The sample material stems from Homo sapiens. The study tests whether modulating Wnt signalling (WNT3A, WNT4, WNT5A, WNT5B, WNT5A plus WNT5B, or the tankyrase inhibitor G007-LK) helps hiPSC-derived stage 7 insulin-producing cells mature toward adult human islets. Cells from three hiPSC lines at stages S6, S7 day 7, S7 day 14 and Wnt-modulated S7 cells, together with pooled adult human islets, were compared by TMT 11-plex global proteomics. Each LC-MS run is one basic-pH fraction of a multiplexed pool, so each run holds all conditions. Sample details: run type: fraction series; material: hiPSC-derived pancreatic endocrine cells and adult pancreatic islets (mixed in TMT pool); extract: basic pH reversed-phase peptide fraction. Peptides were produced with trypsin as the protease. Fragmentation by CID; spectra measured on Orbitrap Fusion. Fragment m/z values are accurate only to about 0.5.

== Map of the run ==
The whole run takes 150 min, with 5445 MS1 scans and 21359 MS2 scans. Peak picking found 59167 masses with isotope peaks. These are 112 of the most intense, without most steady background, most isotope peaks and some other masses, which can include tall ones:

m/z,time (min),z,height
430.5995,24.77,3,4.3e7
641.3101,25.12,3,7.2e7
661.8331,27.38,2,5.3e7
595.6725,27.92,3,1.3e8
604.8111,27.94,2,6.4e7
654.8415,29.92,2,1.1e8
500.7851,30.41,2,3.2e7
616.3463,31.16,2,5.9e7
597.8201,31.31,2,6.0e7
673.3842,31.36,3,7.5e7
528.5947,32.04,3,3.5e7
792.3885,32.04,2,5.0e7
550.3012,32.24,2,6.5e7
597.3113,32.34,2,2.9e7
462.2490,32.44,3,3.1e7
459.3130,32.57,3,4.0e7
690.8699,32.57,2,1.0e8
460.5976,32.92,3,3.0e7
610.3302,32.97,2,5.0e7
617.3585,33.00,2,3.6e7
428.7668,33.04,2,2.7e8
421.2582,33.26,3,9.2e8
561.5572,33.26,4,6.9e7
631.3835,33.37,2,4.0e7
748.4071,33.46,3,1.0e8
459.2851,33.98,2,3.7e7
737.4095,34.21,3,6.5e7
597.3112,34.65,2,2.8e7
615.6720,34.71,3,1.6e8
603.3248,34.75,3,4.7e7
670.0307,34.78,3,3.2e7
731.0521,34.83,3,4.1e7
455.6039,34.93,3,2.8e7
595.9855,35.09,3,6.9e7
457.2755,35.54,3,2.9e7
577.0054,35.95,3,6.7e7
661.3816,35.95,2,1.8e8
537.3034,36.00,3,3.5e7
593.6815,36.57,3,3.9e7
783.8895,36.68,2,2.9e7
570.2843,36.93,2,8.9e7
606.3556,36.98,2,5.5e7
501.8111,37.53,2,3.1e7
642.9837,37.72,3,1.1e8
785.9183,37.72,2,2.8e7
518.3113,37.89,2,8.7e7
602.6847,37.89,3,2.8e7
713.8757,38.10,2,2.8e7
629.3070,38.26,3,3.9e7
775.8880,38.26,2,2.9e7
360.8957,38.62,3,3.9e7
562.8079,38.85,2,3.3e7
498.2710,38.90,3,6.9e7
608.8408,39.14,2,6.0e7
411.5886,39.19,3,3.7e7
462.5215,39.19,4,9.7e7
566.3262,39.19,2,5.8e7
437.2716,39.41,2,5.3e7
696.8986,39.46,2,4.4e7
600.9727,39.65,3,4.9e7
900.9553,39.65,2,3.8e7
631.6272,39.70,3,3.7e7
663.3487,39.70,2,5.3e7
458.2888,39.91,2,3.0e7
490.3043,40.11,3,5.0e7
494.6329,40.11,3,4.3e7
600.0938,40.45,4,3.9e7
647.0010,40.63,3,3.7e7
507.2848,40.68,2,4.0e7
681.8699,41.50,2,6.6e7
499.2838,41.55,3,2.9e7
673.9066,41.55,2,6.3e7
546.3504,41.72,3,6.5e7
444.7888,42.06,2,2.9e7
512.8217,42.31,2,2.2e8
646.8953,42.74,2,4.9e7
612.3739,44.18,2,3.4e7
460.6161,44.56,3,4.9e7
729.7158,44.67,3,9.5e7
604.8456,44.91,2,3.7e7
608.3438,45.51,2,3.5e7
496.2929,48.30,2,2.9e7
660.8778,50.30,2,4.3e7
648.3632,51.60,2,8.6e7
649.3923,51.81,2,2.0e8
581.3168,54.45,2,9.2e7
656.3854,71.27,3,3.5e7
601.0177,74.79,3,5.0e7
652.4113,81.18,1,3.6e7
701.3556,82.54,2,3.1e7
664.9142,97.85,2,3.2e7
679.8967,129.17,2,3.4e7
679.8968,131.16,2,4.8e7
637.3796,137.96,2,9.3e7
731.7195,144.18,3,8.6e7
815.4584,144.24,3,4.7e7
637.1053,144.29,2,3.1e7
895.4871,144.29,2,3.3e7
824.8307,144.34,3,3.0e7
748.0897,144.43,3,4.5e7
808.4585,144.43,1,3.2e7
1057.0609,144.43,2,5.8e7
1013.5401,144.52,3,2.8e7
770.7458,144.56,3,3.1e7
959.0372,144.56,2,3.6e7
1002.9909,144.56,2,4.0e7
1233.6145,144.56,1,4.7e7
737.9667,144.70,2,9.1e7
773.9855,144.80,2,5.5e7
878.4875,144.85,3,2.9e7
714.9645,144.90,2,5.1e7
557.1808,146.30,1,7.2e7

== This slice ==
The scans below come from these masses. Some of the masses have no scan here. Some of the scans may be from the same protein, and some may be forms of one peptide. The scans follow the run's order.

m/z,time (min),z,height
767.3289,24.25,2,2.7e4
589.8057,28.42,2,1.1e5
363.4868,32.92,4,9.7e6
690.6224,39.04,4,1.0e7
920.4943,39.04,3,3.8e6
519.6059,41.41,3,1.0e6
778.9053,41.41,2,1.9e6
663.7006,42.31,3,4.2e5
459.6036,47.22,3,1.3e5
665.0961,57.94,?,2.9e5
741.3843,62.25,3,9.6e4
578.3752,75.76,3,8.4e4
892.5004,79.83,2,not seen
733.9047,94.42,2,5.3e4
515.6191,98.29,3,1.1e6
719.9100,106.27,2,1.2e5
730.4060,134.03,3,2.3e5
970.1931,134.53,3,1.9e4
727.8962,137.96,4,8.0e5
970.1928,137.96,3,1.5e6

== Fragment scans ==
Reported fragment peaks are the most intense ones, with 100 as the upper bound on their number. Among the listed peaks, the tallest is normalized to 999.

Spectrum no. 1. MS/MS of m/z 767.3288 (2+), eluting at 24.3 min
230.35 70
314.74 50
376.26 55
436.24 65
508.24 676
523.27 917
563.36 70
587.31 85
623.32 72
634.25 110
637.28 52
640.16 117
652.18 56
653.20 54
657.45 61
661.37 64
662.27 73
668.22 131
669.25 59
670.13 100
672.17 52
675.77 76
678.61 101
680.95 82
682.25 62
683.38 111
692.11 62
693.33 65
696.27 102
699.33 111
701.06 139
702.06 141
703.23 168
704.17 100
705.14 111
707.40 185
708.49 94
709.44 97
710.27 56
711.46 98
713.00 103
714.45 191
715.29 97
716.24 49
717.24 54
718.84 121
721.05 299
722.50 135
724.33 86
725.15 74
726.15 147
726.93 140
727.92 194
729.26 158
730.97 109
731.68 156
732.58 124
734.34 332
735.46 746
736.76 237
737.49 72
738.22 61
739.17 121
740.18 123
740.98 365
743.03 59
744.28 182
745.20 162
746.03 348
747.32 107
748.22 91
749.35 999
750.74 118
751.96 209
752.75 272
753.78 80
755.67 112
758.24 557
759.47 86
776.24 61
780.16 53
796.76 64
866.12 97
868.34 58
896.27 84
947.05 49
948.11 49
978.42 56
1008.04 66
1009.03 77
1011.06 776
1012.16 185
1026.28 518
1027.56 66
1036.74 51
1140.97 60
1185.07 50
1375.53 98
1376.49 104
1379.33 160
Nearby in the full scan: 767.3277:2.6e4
Peak annotations:
m/z 436.24: y4
m/z 523.27: y5
m/z 866.12: y8
m/z 1026.28: y9
m/z 508.24: b2
m/z 668.22: b3
m/z 896.27: b5
m/z 747.32: b4-H2O
m/z 640.16: a3
m/z 737.49: a4
m/z 868.34: a5
m/z 758.24: p-H2O++
m/z 669.25: b3 isotope
Candidate peptides:
#1 (tmt)-YDC(cam)PMDSSSSR [almost certain]
From: Phosphatidylinositol 4-kinase type 2-alpha (PI4K2A, Q9BTU6)

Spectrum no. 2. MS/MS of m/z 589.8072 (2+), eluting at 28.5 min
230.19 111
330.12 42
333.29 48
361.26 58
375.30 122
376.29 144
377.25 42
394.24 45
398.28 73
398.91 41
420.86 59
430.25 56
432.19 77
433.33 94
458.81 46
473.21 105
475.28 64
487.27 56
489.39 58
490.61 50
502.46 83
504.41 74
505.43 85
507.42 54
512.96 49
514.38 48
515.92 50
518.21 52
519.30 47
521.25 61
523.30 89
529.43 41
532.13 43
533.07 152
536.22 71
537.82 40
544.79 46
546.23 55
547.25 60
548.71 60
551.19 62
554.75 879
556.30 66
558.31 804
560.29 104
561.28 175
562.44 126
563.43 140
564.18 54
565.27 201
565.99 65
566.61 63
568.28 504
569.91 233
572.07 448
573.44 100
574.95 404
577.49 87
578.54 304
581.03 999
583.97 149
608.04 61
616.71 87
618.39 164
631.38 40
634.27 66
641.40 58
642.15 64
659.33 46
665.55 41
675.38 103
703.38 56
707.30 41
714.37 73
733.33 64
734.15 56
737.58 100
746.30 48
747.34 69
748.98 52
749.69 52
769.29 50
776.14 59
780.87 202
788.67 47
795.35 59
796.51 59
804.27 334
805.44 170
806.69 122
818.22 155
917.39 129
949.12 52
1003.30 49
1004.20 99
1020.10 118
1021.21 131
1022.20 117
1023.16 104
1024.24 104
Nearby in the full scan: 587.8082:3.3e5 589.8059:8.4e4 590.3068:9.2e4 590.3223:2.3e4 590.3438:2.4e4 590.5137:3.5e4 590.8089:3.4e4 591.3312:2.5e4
Peak annotations:
m/z 375.30: y3
m/z 618.39: y5
m/z 747.34: y6
m/z 818.22: y7
m/z 361.26: b1
m/z 432.19: b2
m/z 561.28: b3
m/z 675.38: b4
m/z 804.27: b5
m/z 917.39: b6
m/z 333.29: a1
m/z 533.07: a3
m/z 581.03: p-H2O++
m/z 805.44: b5 isotope
Candidate peptides:
#1 (tmt)-MAENELSR [almost certain]
From: DnaJ homolog subfamily C member 14 (DNAJC14, Q6Y2X3)

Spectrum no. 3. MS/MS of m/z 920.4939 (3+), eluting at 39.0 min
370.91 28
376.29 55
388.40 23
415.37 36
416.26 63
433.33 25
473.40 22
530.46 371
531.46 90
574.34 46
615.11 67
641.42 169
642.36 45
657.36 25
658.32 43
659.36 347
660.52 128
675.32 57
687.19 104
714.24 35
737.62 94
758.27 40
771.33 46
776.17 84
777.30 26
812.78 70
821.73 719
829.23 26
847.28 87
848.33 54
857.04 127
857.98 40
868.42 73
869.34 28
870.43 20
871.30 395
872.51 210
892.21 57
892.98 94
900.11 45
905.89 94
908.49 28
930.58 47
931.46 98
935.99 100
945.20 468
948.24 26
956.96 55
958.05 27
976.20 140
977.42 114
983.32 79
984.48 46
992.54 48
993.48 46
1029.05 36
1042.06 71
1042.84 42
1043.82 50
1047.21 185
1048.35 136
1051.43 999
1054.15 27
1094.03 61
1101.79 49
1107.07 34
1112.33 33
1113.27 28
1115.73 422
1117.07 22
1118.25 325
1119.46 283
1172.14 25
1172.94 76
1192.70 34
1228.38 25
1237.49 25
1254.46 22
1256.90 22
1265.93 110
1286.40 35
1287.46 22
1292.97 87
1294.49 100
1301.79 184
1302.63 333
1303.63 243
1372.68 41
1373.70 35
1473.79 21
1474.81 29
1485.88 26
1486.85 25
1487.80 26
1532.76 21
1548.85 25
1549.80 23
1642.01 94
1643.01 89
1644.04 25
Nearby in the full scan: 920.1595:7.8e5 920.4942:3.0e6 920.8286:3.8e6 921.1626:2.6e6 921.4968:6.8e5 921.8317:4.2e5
Peak annotations:
m/z 530.46: y3
m/z 659.36: y4
m/z 871.30: y6
m/z 1372.68: y9
m/z 687.19: y9++
m/z 1473.79: y10
m/z 737.62: y10++
m/z 821.73: y12++
m/z 857.04: y13++
m/z 892.98: y14++
m/z 956.96: y15++
m/z 992.54: y16++
m/z 675.32: b5
m/z 776.17: b6
m/z 847.28: b7
m/z 976.20: b8
m/z 1047.21: b9
m/z 1118.25: b10
m/z 1286.40: b12
m/z 945.20: b16++
m/z 1051.43: b18++
m/z 1115.73: b19++
m/z 829.23: b7-H2O
m/z 935.99: b16-H2O++
m/z 531.46: y3 isotope
m/z 660.52: y4 isotope
m/z 777.30: b6 isotope
m/z 848.33: b7 isotope
m/z 1048.35: b9 isotope
m/z 1287.46: b12 isotope
m/z 1373.70: y9 isotope
Candidate peptides:
#1 (tmt)-GEGTTTAEAAPATGSK(tmt)PDEPGK(tmt) [almost certain]
From: Neuromodulin (GAP43, P17677)

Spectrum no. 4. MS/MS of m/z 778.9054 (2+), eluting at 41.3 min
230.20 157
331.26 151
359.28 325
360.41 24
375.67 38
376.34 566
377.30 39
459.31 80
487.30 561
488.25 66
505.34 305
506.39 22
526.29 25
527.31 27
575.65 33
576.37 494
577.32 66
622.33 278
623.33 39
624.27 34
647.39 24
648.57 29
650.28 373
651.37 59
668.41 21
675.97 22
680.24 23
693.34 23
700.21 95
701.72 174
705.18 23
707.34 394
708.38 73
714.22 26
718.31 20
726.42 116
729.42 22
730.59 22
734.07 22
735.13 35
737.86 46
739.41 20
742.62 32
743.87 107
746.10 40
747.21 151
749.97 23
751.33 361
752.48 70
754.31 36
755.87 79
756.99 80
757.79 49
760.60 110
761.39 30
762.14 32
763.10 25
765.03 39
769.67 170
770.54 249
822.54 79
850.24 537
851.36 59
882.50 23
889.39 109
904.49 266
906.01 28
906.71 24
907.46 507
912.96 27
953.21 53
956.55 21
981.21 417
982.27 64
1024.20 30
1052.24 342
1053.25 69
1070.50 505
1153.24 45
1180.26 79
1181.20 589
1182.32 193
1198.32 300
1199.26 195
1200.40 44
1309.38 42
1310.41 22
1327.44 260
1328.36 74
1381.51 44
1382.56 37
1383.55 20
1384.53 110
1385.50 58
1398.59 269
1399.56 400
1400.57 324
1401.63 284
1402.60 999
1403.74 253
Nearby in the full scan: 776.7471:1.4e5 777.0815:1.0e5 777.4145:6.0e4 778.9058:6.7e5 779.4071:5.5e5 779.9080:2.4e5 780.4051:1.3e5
Peak annotations:
m/z 376.34: y1
m/z 505.34: y2
m/z 576.37: y3
m/z 707.34: y4
m/z 907.46: y6
m/z 1070.50: y7
m/z 1198.32: y8
m/z 359.28: b1
m/z 487.30: b2
m/z 650.28: b3
m/z 850.24: b5
m/z 981.21: b6
m/z 1052.24: b7
m/z 889.39: y6-H2O
m/z 331.26: a1
m/z 459.31: a2
m/z 622.33: a3
m/z 769.67: p-H2O++
m/z 360.41: b1 isotope
m/z 377.30: y1 isotope
m/z 506.39: y2 isotope
m/z 577.32: y3 isotope
m/z 651.37: b3 isotope
m/z 708.38: y4 isotope
m/z 851.36: b5 isotope
m/z 982.27: b6 isotope
m/z 1053.25: b7 isotope
m/z 1199.26: y8 isotope
Candidate peptides:
#1 (tmt)-EQYEAMAEK(tmt) [almost certain]
From: Keratin, type I cytoskeletal 15 (KRT15, P19012) (or a close relative), a common contaminant

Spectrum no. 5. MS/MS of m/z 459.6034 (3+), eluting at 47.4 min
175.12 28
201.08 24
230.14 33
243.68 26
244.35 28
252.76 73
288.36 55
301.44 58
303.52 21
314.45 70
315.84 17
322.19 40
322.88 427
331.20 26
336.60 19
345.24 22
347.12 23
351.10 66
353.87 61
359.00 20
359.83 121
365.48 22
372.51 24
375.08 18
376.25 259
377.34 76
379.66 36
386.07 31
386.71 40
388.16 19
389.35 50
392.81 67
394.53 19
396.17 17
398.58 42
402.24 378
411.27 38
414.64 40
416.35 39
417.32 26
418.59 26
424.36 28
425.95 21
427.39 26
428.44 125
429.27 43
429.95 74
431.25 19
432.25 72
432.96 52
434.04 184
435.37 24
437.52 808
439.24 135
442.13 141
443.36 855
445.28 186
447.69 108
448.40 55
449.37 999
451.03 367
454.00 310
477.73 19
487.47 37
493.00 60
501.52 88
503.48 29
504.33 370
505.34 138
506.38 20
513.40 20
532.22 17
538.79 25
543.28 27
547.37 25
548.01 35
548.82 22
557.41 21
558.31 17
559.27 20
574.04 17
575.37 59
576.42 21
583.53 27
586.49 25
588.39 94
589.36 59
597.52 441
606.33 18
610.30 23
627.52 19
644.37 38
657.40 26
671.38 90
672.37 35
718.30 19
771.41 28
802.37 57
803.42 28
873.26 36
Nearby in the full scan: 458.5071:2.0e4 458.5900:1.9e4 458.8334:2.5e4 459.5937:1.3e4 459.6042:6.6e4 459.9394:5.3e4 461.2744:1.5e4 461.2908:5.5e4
Peak annotations:
m/z 376.25: y1
m/z 504.33: y2
m/z 575.37: y3
m/z 671.38: b4
m/z 802.37: b5
m/z 437.52: b6++
m/z 428.44: b6-H2O++
m/z 501.52: b7++ or y7-NH3++
m/z 454.00: p-H2O+++
m/z 377.34: y1 isotope
m/z 505.34: y2 isotope
m/z 576.42: y3 isotope
m/z 672.37: b4 isotope
m/z 803.42: b5 isotope
Candidate peptides:
#1 (tmt)-EVVNMAQK(tmt) [highly likely]
From: Glutathione S-transferase A4 (GSTA4, O15217)

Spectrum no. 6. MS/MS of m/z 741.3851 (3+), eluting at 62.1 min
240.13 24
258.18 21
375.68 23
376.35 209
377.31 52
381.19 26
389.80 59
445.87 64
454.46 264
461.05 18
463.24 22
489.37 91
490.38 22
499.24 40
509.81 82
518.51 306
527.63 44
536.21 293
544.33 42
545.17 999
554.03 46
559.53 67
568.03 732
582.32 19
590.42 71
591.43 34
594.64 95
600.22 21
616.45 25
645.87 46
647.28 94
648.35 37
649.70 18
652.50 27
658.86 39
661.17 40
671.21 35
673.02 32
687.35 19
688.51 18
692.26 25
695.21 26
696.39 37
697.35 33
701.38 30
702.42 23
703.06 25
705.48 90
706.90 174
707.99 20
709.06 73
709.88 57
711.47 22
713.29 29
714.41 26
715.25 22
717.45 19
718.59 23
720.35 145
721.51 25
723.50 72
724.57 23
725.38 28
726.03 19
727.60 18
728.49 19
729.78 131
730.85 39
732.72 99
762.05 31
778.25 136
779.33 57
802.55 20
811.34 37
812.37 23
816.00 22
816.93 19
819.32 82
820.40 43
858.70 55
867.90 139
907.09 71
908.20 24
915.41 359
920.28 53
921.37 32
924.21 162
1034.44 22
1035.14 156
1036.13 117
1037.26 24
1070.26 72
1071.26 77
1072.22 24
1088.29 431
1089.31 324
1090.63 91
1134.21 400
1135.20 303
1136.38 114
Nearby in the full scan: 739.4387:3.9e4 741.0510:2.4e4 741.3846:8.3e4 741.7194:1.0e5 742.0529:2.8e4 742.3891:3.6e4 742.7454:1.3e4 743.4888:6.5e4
Peak annotations:
m/z 376.35: y1
m/z 489.37: y2
m/z 590.42: y3
m/z 705.48: y4
m/z 819.32: y5
m/z 1088.29: y8
m/z 545.17: y8++
m/z 594.64: y9++
m/z 647.28: b4
m/z 778.25: b5
m/z 1035.14: b7
m/z 1134.21: b8
m/z 568.03: b8++
m/z 924.21: b15++
m/z 536.21: y8-NH3++ or y8-H2O++
m/z 377.31: y1 isotope
m/z 490.38: y2 isotope
m/z 591.43: y3 isotope
m/z 648.35: b4 isotope
m/z 779.33: b5 isotope
m/z 820.40: y5 isotope
m/z 1036.13: b7 isotope
m/z 1089.31: y8 isotope
m/z 1135.20: b8 isotope
Candidate peptides:
#1 (tmt)-SDTNMEQVPATNDTIK(tmt) [almost certain]
From: Mitogen-activated protein kinase kinase kinase 7 (MAP3K7, O43318)

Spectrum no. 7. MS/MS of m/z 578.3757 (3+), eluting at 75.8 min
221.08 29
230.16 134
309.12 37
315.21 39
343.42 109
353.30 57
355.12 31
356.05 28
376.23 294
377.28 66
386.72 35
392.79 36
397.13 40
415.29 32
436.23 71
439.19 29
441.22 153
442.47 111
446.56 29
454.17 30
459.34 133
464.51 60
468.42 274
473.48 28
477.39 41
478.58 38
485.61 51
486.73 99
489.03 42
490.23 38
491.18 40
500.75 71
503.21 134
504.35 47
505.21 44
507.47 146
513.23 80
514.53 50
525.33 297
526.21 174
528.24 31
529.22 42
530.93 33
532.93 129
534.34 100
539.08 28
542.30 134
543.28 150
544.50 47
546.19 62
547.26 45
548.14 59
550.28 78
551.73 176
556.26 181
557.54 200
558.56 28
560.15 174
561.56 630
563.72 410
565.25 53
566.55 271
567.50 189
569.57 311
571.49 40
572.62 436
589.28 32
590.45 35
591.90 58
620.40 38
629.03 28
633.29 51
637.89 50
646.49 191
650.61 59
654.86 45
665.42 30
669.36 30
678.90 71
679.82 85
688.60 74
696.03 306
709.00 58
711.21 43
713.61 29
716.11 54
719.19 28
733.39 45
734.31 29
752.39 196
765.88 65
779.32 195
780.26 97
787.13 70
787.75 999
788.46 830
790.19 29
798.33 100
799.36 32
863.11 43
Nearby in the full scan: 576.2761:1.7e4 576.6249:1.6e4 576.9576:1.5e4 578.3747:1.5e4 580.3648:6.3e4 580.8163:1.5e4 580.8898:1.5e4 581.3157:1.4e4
Peak annotations:
m/z 376.23: y1
m/z 468.42: y4++
m/z 532.93: y5++
m/z 646.49: y7++
m/z 696.03: y8++
m/z 343.42: b1
m/z 442.47: b2
m/z 556.26: b3
m/z 669.36: b4
m/z 798.33: b5
m/z 679.82: b8++
m/z 572.62: p-H2O+++
m/z 377.28: y1 isotope
m/z 799.36: b5 isotope
Candidate peptides:
#1 (tmt)-LVNLETTK(tmt)K(tmt) [highly likely]
From: Protein disulfide-isomerase A2 (PDIA2, Q13087)

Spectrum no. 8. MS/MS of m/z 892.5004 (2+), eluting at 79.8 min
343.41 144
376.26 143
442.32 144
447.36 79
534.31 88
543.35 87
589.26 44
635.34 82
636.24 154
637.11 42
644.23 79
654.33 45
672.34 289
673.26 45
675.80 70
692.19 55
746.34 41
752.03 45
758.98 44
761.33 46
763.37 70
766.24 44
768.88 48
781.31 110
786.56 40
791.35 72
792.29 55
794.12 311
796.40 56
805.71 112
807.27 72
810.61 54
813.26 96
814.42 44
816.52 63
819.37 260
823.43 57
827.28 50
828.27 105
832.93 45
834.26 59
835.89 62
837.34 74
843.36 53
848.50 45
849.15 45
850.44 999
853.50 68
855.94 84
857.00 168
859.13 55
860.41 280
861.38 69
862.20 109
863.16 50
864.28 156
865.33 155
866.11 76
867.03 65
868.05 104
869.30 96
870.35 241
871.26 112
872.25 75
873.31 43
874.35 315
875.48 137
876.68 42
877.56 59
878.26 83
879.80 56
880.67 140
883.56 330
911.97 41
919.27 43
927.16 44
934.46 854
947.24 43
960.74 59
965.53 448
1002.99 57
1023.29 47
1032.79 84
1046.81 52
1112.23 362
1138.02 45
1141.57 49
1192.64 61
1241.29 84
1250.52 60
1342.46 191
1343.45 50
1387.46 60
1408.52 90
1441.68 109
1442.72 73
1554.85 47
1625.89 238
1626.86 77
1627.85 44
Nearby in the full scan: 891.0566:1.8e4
Peak annotations:
m/z 376.26: y1
m/z 447.36: y2
m/z 534.31: y3
m/z 635.34: y4
m/z 763.37: y5
m/z 850.44: y6
m/z 965.53: y7
m/z 1112.23: y8
m/z 1342.46: y10
m/z 1441.68: y11
m/z 343.41: b1
m/z 442.32: b2
m/z 543.35: b3
m/z 672.34: b4
m/z 819.37: b5
m/z 934.46: b6
m/z 1250.52: b9
m/z 1408.52: b11
m/z 746.34: y5-NH3
m/z 654.33: b4-H2O
m/z 791.35: a5
m/z 883.56: p-H2O++
m/z 673.26: b4 isotope
m/z 1343.45: y10 isotope
m/z 1442.72: y11 isotope
Candidate peptides:
#1 (tmt)-LVTEFN(deam)SQTSAK(tmt) [almost certain]
From: Protein disulfide-isomerase A2 (PDIA2, Q13087)

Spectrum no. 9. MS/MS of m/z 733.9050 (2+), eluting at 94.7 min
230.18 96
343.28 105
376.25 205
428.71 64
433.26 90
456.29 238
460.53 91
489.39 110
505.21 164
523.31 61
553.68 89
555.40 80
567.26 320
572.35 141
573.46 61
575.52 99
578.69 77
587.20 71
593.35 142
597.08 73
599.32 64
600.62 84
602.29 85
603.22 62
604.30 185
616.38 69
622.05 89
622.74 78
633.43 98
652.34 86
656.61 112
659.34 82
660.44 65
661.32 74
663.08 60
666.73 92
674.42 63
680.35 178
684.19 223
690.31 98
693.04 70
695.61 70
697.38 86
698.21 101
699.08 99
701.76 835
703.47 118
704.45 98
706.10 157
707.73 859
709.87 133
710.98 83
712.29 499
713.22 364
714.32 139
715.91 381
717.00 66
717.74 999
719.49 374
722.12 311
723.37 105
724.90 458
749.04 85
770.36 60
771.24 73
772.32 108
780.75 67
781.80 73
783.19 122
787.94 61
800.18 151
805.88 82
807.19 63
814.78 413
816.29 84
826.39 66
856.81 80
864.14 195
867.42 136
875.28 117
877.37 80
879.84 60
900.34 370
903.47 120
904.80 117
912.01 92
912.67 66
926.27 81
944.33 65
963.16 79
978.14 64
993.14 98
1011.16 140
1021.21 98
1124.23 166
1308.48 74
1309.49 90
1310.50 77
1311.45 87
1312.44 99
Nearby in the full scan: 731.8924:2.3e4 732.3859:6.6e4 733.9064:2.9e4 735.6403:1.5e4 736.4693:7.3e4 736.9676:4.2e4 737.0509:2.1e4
Peak annotations:
m/z 567.26: y5
m/z 783.19: y7
m/z 1011.16: y9
m/z 1124.23: y10
m/z 343.28: b1
m/z 456.29: b2
m/z 555.40: b3
m/z 684.19: b4
m/z 900.34: b6
m/z 724.90: p-H2O++
Candidate peptides:
#1 (tmt)-LIVETDTFGSR [less likely]
From: Fibroblast growth factor 8 (FGF8, P55075) (or a close relative), if the peptide is right

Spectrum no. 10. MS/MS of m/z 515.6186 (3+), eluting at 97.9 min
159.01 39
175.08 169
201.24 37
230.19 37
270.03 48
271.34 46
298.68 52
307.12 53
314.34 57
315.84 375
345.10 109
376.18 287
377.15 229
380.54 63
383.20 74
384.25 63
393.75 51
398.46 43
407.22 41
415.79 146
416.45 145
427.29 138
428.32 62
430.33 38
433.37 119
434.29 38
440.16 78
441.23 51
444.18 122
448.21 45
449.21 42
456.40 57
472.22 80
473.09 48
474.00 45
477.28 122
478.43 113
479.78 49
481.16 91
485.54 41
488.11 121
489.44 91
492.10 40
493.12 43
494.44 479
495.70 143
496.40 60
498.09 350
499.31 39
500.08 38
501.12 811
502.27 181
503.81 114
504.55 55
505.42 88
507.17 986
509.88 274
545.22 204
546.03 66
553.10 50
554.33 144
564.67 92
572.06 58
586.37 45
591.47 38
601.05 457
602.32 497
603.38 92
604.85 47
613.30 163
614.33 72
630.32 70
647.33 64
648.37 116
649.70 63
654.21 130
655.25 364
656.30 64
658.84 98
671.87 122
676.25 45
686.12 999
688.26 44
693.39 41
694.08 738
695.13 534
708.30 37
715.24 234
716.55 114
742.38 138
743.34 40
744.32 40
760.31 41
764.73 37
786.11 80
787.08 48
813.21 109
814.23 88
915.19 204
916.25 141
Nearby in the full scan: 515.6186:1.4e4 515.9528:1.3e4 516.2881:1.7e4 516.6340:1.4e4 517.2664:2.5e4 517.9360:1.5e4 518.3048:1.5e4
Peak annotations:
m/z 175.08: y1
m/z 444.18: y3
m/z 630.32: y4
m/z 315.84: y4++
m/z 415.79: y6++
m/z 501.12: y8++
m/z 601.05: y10++
m/z 345.10: b1
m/z 545.22: b3
m/z 602.32: b4
m/z 715.24: b5
m/z 686.12: b10++
m/z 427.29: y3-NH3
m/z 613.30: y4-NH3
m/z 509.88: p-H2O+++
m/z 159.01: immonium W
m/z 546.03: b3 isotope
m/z 603.38: b4 isotope
m/z 614.33: y4-NH3 isotope
Candidate peptides:
#1 (tmt)-DAEGIAEWLRR [almost certain]
From: Protein disulfide-isomerase A2 (PDIA2, Q13087)

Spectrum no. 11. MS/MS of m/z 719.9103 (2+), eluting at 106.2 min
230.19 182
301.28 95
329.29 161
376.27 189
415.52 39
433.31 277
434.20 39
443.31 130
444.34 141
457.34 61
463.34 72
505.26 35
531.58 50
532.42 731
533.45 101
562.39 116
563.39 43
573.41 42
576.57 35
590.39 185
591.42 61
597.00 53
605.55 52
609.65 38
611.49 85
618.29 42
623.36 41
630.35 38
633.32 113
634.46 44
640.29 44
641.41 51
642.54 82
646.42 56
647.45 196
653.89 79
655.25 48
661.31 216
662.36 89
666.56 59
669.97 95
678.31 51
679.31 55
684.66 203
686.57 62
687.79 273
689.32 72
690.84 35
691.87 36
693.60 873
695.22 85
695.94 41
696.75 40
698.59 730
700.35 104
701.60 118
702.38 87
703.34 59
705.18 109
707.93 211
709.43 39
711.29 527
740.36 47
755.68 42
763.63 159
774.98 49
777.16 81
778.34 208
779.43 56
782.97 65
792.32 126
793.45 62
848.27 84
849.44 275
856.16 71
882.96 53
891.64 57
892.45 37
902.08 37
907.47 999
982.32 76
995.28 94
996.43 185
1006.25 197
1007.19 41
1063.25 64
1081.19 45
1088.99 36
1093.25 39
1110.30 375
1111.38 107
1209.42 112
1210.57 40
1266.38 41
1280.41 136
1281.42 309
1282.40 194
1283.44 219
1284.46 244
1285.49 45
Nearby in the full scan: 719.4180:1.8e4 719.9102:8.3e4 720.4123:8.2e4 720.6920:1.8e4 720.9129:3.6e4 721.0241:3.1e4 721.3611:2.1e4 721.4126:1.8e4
Peak annotations:
m/z 376.27: y1
m/z 433.31: y2
m/z 532.42: y3
m/z 647.45: y4
m/z 778.34: y5
m/z 849.44: y6
m/z 996.43: y7
m/z 1110.30: y8
m/z 329.29: b1
m/z 443.31: b2
m/z 590.39: b3
m/z 661.31: b4
m/z 792.32: b5
m/z 907.47: b6
m/z 630.35: y4-NH3
m/z 573.41: b3-NH3
m/z 301.28: a1
m/z 562.39: a3
m/z 711.29: p-H2O++
m/z 434.20: y2 isotope
m/z 533.45: y3 isotope
m/z 591.42: b3 isotope
m/z 662.36: b4 isotope
m/z 779.43: y5 isotope
m/z 793.45: b5 isotope
m/z 1111.38: y8 isotope
Candidate peptides:
#1 (tmt)-VNFAMN(deam)VGK(tmt) [almost certain]
From: Pyruvate kinase PKM (PKM, P14618)

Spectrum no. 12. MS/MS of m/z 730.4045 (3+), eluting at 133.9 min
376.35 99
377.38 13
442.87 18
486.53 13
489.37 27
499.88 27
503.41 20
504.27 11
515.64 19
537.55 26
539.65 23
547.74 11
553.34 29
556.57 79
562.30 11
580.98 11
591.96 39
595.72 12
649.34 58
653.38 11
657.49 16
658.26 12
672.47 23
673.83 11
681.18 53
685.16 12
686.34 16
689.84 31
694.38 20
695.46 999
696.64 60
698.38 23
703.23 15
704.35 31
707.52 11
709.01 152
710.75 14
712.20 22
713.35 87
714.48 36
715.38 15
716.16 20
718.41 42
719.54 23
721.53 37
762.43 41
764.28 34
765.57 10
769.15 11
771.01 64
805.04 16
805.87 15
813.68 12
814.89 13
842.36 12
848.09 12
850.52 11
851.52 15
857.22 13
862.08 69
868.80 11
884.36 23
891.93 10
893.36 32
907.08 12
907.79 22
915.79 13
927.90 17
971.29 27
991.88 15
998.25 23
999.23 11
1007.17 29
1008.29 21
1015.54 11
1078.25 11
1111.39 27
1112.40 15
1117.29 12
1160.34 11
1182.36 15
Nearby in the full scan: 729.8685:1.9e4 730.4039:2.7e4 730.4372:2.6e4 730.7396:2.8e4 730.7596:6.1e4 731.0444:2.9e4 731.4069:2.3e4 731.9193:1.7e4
Peak annotations:
m/z 376.35: y1
m/z 489.37: y2
m/z 649.34: y3
m/z 764.28: y4
m/z 893.36: y5
m/z 539.65: y7++
m/z 672.47: b4
m/z 884.36: b6
m/z 499.88: b7++
m/z 591.96: b9++
m/z 713.35: b11++
m/z 771.01: b12++
m/z 377.38: y1 isotope
Candidate peptides:
#1 (tmt)-VQTNVLNIANEDC(cam)IK(tmt) [highly likely]
From: Teneurin-3 (TENM3, Q9P273)

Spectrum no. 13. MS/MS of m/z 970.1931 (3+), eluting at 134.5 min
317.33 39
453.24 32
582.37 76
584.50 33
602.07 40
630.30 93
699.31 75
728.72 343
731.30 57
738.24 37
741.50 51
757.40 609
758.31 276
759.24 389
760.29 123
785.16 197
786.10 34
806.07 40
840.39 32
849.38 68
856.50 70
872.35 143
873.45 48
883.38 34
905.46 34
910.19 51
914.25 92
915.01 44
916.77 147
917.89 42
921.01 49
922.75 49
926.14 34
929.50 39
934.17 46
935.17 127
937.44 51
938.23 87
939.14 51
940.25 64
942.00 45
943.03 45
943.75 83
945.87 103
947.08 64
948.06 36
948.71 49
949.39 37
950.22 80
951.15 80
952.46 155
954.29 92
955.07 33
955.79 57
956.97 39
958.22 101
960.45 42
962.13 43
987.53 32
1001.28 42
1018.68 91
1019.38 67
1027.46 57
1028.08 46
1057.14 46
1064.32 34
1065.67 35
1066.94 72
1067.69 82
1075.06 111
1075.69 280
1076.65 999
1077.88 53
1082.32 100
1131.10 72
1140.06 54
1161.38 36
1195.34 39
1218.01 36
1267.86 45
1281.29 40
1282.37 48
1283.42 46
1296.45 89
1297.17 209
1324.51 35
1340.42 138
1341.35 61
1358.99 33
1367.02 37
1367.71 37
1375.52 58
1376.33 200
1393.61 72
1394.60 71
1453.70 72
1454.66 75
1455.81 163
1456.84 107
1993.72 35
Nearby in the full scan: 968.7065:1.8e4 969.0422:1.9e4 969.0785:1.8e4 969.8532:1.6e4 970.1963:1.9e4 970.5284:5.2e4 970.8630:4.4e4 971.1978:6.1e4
Peak annotations:
m/z 757.40: y7
m/z 872.35: y8
m/z 1455.81: y11
m/z 728.72: y11++
m/z 785.16: y12++
m/z 849.38: y13++
m/z 914.25: y14++
m/z 1075.69: y17++
m/z 1140.06: y18++
m/z 1297.17: y21++
m/z 630.30: b4
m/z 759.24: b5
m/z 856.50: b6
m/z 1082.32: b8
m/z 1340.42: b10
m/z 1453.70: b11
m/z 954.29: b13++
m/z 1076.65: b15++
m/z 1161.38: b17++
m/z 1218.01: b18++
m/z 1367.71: b21++
m/z 935.17: b7-H2O
m/z 1064.32: b8-H2O
m/z 1067.69: b15-H2O++
m/z 945.87: b13-NH3++ or b13-H2O++
m/z 758.31: y7 isotope
m/z 760.29: b5 isotope
m/z 873.45: y8 isotope
m/z 1341.35: b10 isotope
m/z 1454.66: b11 isotope
m/z 1456.84: y11 isotope
Candidate peptides:
#1 (tmt)-SPSEEPPEEEIPK(tmt)EDGILVLSR [almost certain]
From: Protein disulfide-isomerase A2 (PDIA2, Q13087)

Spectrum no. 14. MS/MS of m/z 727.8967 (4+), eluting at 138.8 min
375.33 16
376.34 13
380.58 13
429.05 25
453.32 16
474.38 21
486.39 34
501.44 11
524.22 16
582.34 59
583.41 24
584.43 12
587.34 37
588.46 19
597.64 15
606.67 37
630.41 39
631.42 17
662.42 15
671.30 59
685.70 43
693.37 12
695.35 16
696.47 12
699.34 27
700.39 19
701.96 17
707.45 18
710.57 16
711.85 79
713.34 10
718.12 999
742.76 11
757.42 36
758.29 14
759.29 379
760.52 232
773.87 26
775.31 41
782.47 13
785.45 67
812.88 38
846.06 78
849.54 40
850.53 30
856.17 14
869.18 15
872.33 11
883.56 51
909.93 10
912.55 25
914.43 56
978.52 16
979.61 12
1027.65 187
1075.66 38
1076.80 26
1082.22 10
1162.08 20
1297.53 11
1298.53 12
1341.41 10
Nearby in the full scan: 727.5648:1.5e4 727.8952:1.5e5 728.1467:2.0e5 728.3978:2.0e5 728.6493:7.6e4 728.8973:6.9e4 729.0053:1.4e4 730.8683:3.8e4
The same neutral mass as scan 13, in a different charge state, but 4 min later. Recurring here: scan 13's b4, b5, y7, y13++ and y17++.
Peak annotations:
m/z 474.38: y4
m/z 587.34: y5
m/z 757.42: y7
m/z 849.54: y13++
m/z 1075.66: y17++
m/z 630.41: b4
m/z 759.29: b5
m/z 631.42: b4 isotope
m/z 758.29: y7 isotope
Candidate peptides:
#1 (tmt)-SPSEEPPEEEIPK(tmt)EDGILVLSR [almost certain]
From: Protein disulfide-isomerase A2 (PDIA2, Q13087)

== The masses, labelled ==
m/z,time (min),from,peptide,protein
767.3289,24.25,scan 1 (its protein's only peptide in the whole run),(tmt)-YDC(cam)PMDSSSSR,PI4K2A (rests on one peptide)
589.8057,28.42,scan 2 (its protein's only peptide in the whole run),(tmt)-MAENELSR,DNAJC14 (rests on one peptide)
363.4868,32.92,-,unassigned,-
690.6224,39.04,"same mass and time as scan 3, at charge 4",(tmt)-GEGTTTAEAAPATGSK(tmt)PDEPGK(tmt),GAP43
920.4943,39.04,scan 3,(tmt)-GEGTTTAEAAPATGSK(tmt)PDEPGK(tmt),GAP43
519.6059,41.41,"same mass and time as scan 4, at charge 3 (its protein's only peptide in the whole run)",(tmt)-EQYEAMAEK(tmt),"KRT15 (or a close relative), a contaminant (rests on one peptide)"
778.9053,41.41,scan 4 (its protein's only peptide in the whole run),(tmt)-EQYEAMAEK(tmt),"KRT15 (or a close relative), a contaminant (rests on one peptide)"
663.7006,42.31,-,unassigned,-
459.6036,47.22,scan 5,(tmt)-EVVNMAQK(tmt),GSTA4
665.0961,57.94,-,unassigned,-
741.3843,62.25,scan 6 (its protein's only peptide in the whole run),(tmt)-SDTNMEQVPATNDTIK(tmt),MAP3K7 (rests on one peptide)
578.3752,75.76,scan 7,(tmt)-LVNLETTK(tmt)K(tmt),PDIA2
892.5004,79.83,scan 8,(tmt)-LVTEFN(deam)SQTSAK(tmt),PDIA2
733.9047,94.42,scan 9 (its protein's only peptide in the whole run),(tmt)-LIVETDTFGSR (only a guess),"FGF8 (or a close relative), if the peptide is right (rests on one peptide)"
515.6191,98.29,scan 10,(tmt)-DAEGIAEWLRR,PDIA2
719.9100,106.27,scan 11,(tmt)-VNFAMN(deam)VGK(tmt),PKM
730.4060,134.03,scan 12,(tmt)-VQTNVLNIANEDC(cam)IK(tmt),TENM3
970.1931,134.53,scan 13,(tmt)-SPSEEPPEEEIPK(tmt)EDGILVLSR,PDIA2
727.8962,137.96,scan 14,(tmt)-SPSEEPPEEEIPK(tmt)EDGILVLSR,PDIA2
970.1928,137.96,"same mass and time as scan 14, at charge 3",(tmt)-SPSEEPPEEEIPK(tmt)EDGILVLSR,PDIA2

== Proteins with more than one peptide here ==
- Scans 7, 8, 10, 13 and 14: 4 peptides of Protein disulfide-isomerase A2 (PDIA2, Q13087). These scans cover residues 28-49, 139-149, 258-269 and 338-346 of its 525 residues.